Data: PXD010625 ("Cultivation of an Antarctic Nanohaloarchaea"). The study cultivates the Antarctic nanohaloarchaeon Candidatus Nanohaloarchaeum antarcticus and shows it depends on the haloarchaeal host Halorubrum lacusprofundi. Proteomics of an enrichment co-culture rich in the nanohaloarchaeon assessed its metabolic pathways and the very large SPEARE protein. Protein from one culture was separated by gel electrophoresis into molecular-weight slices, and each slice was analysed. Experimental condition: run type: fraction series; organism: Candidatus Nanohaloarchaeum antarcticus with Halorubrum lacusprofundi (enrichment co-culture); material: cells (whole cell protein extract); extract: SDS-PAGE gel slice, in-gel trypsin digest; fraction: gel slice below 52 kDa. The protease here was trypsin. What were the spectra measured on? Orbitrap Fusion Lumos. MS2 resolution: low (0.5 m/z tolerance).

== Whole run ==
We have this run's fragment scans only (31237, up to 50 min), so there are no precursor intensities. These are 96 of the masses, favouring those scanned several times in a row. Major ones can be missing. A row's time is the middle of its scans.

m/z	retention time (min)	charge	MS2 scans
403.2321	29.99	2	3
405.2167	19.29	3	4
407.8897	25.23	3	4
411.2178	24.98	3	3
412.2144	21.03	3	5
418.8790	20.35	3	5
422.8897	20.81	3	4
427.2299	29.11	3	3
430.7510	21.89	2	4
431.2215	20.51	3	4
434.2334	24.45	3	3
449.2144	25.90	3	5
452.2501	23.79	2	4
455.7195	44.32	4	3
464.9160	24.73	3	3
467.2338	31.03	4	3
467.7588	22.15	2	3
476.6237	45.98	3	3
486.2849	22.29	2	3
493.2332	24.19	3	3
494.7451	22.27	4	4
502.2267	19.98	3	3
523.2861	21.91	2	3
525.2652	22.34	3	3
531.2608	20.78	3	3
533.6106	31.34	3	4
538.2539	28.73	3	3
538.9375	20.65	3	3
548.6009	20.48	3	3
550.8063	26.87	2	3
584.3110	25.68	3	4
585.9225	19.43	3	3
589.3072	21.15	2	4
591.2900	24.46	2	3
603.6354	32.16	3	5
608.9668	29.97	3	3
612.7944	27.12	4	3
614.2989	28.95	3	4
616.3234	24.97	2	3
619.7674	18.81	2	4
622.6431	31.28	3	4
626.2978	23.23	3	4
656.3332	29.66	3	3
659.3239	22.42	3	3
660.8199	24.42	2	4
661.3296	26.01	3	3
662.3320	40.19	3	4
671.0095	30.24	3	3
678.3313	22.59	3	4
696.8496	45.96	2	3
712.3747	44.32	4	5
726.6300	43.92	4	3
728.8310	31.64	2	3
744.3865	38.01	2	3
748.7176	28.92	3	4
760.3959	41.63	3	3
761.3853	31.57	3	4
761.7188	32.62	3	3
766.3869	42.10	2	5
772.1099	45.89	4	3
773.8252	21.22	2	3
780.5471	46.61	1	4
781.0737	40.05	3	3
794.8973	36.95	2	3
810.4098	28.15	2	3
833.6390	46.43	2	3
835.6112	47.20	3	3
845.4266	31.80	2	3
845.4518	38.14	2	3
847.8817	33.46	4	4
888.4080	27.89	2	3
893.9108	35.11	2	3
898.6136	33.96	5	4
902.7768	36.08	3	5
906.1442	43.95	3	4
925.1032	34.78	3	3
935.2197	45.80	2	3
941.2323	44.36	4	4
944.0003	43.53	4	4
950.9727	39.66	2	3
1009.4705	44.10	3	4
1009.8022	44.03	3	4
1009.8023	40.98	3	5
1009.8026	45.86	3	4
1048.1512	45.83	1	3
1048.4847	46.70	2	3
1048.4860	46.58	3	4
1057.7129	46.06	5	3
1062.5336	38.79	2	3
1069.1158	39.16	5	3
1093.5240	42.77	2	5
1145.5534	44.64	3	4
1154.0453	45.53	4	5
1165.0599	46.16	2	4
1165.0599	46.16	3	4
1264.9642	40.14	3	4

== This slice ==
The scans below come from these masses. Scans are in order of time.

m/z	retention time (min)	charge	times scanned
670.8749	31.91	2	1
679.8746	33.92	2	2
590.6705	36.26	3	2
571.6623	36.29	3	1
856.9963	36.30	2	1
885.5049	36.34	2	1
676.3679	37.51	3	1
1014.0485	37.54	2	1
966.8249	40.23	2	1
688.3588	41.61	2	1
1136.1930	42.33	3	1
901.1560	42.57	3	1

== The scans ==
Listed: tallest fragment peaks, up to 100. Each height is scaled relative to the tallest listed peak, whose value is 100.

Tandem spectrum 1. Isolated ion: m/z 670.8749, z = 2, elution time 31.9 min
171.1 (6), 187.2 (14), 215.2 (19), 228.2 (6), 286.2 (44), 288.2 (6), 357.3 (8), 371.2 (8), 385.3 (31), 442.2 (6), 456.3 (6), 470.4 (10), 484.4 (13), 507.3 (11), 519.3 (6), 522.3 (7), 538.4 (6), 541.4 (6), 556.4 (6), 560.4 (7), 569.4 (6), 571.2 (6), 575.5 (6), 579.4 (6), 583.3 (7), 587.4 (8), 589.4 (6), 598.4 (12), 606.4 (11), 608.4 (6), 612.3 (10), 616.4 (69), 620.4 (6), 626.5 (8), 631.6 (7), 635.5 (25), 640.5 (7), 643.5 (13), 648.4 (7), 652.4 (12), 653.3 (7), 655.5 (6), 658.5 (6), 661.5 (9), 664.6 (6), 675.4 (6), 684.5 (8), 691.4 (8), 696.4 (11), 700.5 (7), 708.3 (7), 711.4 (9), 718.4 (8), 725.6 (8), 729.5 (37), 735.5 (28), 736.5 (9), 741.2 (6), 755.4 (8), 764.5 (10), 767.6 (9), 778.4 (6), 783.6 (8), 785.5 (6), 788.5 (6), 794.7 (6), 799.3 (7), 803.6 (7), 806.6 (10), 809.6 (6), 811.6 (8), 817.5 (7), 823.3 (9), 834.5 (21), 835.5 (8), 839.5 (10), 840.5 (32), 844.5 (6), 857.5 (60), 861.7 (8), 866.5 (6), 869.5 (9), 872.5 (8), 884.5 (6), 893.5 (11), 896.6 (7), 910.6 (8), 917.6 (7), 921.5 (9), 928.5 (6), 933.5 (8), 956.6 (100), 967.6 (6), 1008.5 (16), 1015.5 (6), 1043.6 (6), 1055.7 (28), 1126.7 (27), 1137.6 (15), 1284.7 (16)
Proposed peptide: DVAVVQLPSGEVK - 99%
Peak assignments: a2 187.2, b2 215.2, y2-H2O 228.2, b3 286.2, b4 385.3, a5 456.3, b5 484.4, y5 519.3, y6-H2O 598.4, b6 612.3, y6 616.4, y7-H2O 711.4, b7 725.6, y7 729.5, y8-H2O 839.5, y8 857.5, y9 956.6, y10 1055.7, y11 1126.7

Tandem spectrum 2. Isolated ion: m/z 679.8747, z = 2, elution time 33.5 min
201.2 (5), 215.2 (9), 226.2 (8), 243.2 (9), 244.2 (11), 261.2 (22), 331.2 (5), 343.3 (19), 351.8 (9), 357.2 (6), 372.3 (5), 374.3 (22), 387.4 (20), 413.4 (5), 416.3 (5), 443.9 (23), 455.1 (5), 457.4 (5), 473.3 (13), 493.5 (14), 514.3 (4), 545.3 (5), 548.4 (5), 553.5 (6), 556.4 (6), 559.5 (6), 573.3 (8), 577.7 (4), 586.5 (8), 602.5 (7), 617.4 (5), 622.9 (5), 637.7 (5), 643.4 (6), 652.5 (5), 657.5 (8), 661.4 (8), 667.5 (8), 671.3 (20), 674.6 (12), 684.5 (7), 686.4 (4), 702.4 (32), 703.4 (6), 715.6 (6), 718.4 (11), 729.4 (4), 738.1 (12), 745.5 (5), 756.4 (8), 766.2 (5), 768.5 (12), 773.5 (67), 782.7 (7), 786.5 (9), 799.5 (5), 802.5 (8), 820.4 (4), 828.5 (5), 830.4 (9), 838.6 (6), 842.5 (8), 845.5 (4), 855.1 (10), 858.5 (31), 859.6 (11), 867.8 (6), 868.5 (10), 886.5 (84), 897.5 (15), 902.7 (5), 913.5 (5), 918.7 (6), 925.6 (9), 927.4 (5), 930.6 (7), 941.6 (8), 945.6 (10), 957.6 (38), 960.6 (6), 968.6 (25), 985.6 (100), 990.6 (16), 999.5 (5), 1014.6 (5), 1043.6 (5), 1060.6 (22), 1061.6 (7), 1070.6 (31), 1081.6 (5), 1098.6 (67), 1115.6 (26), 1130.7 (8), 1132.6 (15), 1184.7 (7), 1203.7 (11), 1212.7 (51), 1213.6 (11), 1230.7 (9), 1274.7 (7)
Proposed peptide: unassigned

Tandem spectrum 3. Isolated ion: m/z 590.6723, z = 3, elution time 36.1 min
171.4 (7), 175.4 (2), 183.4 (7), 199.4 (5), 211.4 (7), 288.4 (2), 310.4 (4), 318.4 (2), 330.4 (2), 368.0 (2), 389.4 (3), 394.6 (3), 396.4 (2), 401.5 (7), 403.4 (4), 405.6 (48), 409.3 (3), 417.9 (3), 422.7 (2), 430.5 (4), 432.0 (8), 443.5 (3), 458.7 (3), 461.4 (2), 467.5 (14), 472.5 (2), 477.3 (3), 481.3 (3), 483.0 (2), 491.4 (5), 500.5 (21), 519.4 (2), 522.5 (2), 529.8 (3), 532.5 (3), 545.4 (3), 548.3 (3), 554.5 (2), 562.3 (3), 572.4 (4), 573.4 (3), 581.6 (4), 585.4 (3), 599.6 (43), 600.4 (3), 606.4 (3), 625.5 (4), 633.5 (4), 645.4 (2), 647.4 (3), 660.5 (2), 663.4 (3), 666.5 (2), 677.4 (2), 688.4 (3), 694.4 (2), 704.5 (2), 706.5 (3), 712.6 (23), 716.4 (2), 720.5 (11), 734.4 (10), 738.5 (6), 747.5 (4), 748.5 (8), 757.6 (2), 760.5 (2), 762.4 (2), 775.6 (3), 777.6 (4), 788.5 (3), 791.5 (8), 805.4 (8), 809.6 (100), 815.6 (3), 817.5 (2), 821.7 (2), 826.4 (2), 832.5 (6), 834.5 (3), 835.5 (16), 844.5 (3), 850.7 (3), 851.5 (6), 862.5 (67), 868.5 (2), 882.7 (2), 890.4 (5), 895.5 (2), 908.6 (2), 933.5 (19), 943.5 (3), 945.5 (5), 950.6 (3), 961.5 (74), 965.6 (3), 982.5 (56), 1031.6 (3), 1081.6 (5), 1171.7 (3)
Proposed peptide: [Carbamidomethyl]-AGAGPHGEAGVPLVVLLR - 35% or AGAGPHGE[Carbamidomethyl]AGVPLVVLLR - 20% or AGAGPH[Carbamidomethyl]GEAGVPLVVLLR - 15%
Peak assignments, assuming the first: y2 288.4, y7²⁺ 405.6, y4 500.5, b6 548.3, y5 599.6, y5 M+1 600.4, y6 712.6, b8-H2O 716.4, b8 734.4, y15-H2O²⁺ 748.5, y15²⁺ 757.6, b9 805.4, y7 809.6, b10 862.5, b11 961.5, b13 1171.7

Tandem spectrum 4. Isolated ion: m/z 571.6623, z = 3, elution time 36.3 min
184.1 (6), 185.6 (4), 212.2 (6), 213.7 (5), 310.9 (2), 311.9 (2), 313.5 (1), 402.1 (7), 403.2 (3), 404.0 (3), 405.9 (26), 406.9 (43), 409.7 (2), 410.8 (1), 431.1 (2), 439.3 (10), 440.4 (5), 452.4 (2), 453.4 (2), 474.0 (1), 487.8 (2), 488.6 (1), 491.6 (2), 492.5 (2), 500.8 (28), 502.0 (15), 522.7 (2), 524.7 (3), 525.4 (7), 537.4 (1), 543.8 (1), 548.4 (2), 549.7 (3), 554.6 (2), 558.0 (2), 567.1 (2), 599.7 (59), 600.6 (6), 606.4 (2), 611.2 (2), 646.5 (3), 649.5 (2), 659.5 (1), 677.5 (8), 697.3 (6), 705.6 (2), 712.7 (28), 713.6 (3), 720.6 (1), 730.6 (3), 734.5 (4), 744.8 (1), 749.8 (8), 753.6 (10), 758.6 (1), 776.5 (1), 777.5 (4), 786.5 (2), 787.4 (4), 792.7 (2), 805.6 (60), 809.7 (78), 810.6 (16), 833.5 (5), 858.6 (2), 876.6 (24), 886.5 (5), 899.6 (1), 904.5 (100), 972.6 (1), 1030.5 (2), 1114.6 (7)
Proposed peptide: AGAGPHGEAGVPLVVLLR - 95%
Peak assignments: b6 491.6, y4 500.8, b13²⁺ 558.0, y5 599.7, y5 M+1 600.6, b8 677.5, y6 712.7, b10 805.6, y7 809.7, y7 M+1 810.6, b11 904.5, b13 1114.6

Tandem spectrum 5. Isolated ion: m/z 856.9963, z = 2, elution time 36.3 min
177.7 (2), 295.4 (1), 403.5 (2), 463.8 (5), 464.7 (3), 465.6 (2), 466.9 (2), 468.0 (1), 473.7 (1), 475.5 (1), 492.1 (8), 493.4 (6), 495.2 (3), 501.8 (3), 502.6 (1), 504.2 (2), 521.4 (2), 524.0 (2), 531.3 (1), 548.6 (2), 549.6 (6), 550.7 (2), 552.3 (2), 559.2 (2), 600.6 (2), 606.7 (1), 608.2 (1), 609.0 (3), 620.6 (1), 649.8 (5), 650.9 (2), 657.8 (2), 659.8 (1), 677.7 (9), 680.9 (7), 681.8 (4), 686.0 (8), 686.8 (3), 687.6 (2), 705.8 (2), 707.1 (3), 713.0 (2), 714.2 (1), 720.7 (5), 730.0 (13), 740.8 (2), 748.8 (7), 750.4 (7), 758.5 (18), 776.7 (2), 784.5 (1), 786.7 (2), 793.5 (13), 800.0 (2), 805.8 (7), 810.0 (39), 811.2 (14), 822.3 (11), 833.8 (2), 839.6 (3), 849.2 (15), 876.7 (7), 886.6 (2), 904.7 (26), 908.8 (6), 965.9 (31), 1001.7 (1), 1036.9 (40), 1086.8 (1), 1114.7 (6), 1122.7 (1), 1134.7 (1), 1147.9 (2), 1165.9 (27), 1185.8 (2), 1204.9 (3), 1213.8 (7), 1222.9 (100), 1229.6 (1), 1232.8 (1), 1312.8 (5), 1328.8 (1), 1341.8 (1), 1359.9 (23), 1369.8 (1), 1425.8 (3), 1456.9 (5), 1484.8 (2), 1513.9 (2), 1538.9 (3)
The same neutral mass as scan 4, in a different charge state and at about the same time. Shared peaks include that scan's b8, b11, b13 and y7.
Proposed peptide: AGAGPHGEAGVPLVVLLR - 99%
Peak assignments: b7 548.6, b8 677.7, y7 810.0, a11 876.7, b11-H2O 886.6, b11 904.7, y8 908.8, y9 965.9, y10 1036.9, b13 1114.7, y11-H2O 1147.9, y11 1165.9, y12-H2O 1204.9, b14 1213.8, y12 1222.9, b15 1312.8, y13 1359.9, b16 1425.8, y14 1456.9, b17 1538.9

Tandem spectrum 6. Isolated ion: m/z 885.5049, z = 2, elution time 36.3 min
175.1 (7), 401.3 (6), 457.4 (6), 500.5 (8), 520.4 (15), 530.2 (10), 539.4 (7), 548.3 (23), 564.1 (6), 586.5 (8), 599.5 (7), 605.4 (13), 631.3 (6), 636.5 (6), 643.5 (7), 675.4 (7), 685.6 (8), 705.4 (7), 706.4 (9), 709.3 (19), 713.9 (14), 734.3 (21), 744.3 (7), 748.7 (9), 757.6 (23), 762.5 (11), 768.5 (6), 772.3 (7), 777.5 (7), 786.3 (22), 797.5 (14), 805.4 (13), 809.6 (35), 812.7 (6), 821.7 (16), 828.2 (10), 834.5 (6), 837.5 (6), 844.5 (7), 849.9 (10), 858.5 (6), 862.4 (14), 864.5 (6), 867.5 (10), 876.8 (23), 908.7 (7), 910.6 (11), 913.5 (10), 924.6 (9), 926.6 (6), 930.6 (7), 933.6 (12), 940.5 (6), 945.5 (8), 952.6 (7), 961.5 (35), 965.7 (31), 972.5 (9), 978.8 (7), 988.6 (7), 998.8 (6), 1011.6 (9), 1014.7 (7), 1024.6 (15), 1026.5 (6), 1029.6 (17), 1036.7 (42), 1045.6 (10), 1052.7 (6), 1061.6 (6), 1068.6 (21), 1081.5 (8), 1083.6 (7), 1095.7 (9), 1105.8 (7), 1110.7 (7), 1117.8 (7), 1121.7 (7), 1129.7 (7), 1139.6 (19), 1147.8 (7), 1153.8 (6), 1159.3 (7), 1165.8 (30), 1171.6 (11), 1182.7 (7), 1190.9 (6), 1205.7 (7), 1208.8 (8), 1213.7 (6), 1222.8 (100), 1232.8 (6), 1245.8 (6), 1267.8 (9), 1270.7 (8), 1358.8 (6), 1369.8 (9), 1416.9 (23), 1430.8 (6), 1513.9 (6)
Proposed peptide: none found

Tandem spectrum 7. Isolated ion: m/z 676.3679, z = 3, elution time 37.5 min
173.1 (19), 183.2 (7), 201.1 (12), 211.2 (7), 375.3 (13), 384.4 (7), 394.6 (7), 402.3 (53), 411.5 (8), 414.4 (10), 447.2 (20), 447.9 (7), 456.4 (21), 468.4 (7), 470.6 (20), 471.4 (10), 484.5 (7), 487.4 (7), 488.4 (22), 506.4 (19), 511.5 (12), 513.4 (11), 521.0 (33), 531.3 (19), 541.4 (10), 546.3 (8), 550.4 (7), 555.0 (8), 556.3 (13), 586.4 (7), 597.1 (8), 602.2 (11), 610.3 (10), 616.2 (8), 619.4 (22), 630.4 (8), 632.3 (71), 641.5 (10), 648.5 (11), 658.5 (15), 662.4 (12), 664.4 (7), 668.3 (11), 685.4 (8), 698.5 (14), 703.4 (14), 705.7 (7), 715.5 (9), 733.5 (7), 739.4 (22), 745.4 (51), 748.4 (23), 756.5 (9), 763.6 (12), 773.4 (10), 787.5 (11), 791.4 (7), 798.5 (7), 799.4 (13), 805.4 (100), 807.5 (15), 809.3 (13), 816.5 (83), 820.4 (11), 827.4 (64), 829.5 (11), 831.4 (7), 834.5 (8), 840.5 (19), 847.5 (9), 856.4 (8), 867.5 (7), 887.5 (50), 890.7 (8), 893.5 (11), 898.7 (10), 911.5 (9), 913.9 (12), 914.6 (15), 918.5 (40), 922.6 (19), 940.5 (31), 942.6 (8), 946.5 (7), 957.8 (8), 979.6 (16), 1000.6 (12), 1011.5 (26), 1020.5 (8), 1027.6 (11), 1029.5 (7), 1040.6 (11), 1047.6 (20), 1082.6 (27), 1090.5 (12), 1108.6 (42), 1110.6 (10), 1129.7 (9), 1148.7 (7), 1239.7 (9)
Proposed peptide: TVPIVGTTEELAAITEPGTK - 99%
Peak assignments: a2 173.1, b2-H2O 183.2, b2 201.1, y4 402.3, y5 531.3, y6 632.3, b7 668.3, b14²⁺ 698.5, y7 745.4, y8-H2O 798.5, y8-NH3 799.4, y8 816.5, y9 887.5, b18²⁺ 890.7, y10 1000.6, b10 1027.6, y11 1129.7

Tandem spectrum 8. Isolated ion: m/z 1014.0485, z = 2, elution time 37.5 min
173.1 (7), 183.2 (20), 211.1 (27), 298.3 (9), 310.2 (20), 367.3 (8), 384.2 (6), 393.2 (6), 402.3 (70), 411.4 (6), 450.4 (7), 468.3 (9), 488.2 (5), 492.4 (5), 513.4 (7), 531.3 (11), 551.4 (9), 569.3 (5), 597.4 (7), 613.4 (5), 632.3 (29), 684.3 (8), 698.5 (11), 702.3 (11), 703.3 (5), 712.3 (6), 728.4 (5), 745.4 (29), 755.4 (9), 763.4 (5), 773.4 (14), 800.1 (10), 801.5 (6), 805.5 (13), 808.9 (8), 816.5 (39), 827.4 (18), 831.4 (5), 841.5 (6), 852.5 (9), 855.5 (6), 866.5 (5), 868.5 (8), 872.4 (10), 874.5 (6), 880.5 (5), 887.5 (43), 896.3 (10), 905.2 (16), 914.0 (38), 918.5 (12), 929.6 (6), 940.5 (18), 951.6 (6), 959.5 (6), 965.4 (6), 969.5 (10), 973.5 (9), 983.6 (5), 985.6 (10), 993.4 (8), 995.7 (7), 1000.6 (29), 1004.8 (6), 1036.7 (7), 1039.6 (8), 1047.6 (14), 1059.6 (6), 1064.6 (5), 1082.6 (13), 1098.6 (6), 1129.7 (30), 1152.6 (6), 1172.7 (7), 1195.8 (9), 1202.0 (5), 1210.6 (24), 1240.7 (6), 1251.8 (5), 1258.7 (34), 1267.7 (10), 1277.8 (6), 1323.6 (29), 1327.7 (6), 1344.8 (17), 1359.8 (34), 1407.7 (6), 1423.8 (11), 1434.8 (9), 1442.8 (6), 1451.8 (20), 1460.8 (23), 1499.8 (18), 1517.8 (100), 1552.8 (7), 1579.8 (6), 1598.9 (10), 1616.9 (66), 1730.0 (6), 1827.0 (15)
The same neutral mass as scan 7, at another charge and at about the same time. Recurring here: scan 7's y4, y5, y6, y7, y8, y9, y10 and y11.
Proposed peptide: TVPIVGTTEELAAITEPGTK - 99%
Peak assignments: a2 173.1, b2-H2O 183.2, b3 298.3, y4-H2O 384.2, b4-H2O 393.2, y4 402.3, b4 411.4, b5-H2O 492.4, y5-H2O 513.4, y5 531.3, y6 632.3, y7-NH3 728.4, y7 745.4, y16-H2O²⁺ 800.1, y16²⁺ 808.9, y8 816.5, b9-H2O 880.5, y9 887.5, y18-H2O²⁺ 905.2, y18²⁺ 914.0, y10-NH3 983.6, y10 1000.6, y11 1129.7, y12-H2O 1240.7, y12 1258.7, y13 1359.8, y14-H2O 1442.8, y14 1460.8, y15-H2O 1499.8, y15 1517.8, y16-H2O 1598.9, y16 1616.9, y17 1730.0, y18 1827.0

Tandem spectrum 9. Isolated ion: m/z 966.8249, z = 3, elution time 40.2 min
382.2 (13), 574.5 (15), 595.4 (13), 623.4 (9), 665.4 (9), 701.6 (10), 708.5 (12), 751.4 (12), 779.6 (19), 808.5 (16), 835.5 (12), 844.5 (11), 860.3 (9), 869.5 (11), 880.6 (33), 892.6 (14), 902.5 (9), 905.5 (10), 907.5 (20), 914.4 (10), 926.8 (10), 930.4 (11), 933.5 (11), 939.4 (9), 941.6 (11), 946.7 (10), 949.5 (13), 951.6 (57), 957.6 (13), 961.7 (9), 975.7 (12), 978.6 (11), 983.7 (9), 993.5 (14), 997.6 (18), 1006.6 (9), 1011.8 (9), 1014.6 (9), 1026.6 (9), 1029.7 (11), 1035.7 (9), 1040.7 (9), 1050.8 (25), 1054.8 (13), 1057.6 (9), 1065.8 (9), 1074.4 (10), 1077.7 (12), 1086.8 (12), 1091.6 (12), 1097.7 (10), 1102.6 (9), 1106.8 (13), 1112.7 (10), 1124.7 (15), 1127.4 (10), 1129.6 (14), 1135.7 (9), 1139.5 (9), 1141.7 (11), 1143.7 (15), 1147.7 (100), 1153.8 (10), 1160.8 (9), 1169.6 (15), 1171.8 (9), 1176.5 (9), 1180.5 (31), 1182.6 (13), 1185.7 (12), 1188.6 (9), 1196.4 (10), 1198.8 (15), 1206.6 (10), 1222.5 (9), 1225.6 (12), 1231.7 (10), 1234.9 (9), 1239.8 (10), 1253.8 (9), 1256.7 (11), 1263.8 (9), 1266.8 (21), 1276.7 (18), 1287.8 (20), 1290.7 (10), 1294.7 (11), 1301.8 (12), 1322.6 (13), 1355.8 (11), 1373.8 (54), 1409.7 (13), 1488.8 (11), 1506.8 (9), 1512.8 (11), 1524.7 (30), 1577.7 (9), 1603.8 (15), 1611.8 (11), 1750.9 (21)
Proposed peptide: MHLPSVGLGTMGIDDPEPVATALSLGYR selected as M+1 - 99%
Peak assignments: b3 382.2, y11²⁺ 574.5, y5 595.4, b6 665.4, y6 708.5, y7 779.6, b8 835.5, y8 880.6, b9 892.6, y9-H2O 933.5, y9 951.6, b10 993.5, y10 1050.8, b22-H2O²⁺ 1086.8, b11 1124.7, y11 1147.7, y12 1276.7, b13 1294.7, y13-H2O 1355.8, y13 1373.8, b14 1409.7, y14 1488.8, b15 1524.7, y15 or b16-H2O 1603.8, b17 1750.9

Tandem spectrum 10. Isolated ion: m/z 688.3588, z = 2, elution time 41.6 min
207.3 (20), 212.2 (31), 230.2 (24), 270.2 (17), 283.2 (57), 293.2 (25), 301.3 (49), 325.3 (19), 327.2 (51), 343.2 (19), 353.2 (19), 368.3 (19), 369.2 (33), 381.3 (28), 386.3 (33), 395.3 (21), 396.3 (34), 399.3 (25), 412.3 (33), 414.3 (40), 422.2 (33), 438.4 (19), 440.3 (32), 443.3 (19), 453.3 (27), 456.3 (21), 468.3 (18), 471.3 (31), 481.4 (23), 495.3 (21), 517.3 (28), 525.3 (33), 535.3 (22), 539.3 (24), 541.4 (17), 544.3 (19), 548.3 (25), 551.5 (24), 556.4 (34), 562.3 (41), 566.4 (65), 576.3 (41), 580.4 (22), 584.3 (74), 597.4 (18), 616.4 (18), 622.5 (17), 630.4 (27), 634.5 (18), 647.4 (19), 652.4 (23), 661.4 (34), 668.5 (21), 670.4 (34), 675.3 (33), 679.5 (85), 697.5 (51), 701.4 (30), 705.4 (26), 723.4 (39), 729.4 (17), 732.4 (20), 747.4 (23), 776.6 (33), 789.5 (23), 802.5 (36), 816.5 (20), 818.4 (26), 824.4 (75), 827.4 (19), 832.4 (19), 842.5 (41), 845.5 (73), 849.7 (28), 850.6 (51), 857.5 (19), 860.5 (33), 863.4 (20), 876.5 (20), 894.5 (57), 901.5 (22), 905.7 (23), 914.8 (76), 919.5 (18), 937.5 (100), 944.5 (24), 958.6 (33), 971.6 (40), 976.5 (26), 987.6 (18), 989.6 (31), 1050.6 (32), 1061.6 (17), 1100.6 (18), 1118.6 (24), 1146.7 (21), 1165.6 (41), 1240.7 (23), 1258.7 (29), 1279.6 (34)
Proposed peptide: unknown

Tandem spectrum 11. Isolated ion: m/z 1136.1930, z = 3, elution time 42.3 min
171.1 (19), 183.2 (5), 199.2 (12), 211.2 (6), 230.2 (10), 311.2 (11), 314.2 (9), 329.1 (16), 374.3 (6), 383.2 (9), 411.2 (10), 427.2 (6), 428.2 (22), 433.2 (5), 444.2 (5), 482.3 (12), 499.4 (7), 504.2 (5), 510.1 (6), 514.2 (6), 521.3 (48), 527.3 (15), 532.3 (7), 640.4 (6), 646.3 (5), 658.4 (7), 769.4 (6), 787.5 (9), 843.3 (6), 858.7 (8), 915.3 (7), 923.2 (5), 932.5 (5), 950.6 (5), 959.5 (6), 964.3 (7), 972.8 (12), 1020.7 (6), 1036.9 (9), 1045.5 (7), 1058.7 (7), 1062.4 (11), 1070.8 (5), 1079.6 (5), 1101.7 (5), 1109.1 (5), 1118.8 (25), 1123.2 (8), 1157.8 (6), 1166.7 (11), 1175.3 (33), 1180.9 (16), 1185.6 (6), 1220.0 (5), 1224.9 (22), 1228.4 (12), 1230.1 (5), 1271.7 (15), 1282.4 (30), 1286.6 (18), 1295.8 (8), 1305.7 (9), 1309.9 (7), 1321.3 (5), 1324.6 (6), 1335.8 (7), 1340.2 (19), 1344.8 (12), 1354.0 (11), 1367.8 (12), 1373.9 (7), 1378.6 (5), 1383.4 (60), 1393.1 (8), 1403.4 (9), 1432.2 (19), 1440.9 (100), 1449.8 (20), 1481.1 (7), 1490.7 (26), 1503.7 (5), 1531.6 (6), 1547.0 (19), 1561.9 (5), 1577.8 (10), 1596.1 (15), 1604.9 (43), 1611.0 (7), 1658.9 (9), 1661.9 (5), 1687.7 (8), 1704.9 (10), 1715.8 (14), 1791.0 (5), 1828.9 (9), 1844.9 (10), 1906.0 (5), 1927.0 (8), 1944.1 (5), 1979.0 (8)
Proposed peptide: VVDNVDSDDVIYEVGERVVELC[Carbamidomethyl]DEHPLYE - 99%
Peak assignments: a2 171.1, b2 199.2, y2 311.2, b3 314.2, b4-NH3 411.2, b4 428.2, a5 499.4, y4 521.3, b5 527.3, y5-H2O 640.4, y5 658.4, y6-H2O 769.4, y6 787.5, y15²⁺ 923.2, b9 959.5, y16²⁺ 972.8, y17²⁺ 1036.9, y8 1062.4, y18²⁺ 1118.8, y19²⁺ or y9 1175.3, y20²⁺ 1224.9, y21²⁺ 1282.4, y10-H2O 1286.6, y23²⁺ 1383.4, y11 1403.4, y24²⁺ 1440.9, y26²⁺ 1547.0, y27²⁺ 1604.9, y13 1658.9, y15 1844.9, y16 1944.1

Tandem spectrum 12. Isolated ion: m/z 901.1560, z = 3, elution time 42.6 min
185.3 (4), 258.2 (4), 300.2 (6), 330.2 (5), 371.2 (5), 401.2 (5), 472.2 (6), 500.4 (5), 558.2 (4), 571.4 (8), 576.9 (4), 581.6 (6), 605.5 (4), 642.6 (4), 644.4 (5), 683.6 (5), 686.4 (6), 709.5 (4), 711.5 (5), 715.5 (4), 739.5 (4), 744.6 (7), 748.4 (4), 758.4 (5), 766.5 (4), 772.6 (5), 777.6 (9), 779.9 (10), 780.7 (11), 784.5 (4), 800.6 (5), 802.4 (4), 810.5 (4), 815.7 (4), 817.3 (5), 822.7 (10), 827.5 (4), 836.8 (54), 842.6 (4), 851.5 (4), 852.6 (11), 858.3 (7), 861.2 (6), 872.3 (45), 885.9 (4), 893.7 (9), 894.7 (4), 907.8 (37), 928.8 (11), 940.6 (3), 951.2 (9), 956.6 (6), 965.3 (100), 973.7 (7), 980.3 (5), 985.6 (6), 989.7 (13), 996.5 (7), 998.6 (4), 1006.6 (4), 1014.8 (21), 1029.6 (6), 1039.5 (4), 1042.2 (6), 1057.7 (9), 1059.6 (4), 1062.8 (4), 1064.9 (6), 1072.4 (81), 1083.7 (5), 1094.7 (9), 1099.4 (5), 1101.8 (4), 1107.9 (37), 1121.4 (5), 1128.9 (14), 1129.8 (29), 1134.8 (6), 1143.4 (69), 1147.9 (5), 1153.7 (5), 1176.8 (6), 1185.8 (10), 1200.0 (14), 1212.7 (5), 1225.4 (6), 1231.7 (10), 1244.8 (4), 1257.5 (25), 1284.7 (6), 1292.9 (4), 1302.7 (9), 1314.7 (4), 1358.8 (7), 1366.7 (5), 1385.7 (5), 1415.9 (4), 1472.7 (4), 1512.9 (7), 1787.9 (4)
Proposed peptide: VRPPLTLPDAAAREAIAADVDAALDAV - 99%
Peak assignments: b14²⁺ 744.6, b7 777.6, b15²⁺ 779.9, b16²⁺ 836.8, b17²⁺ 872.3, b18²⁺ 907.8, b19²⁺ 965.3, b9 989.7, b20²⁺ 1014.8, b21²⁺ 1072.4, b22²⁺ 1107.9, b23²⁺ or y12 1143.4, b12-NH3 1185.8, b24²⁺ 1200.0, b25²⁺ 1257.5, b13 1358.8

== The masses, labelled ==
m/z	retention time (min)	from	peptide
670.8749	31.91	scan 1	DVAVVQLPSGEVK
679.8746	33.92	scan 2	unknown
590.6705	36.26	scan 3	[Carbamidomethyl]-AGAGPHGEAGVPLVVLLR (only a guess)
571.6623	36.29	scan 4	AGAGPHGEAGVPLVVLLR
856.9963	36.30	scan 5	AGAGPHGEAGVPLVVLLR
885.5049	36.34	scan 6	unknown
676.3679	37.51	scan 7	TVPIVGTTEELAAITEPGTK
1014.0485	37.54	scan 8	TVPIVGTTEELAAITEPGTK
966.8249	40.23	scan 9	MHLPSVGLGTMGIDDPEPVATALSLGYR selected as M+1
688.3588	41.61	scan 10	unknown
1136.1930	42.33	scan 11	VVDNVDSDDVIYEVGERVVELC[Carbamidomethyl]DEHPLYE
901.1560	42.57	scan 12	VRPPLTLPDAAAREAIAADVDAALDAV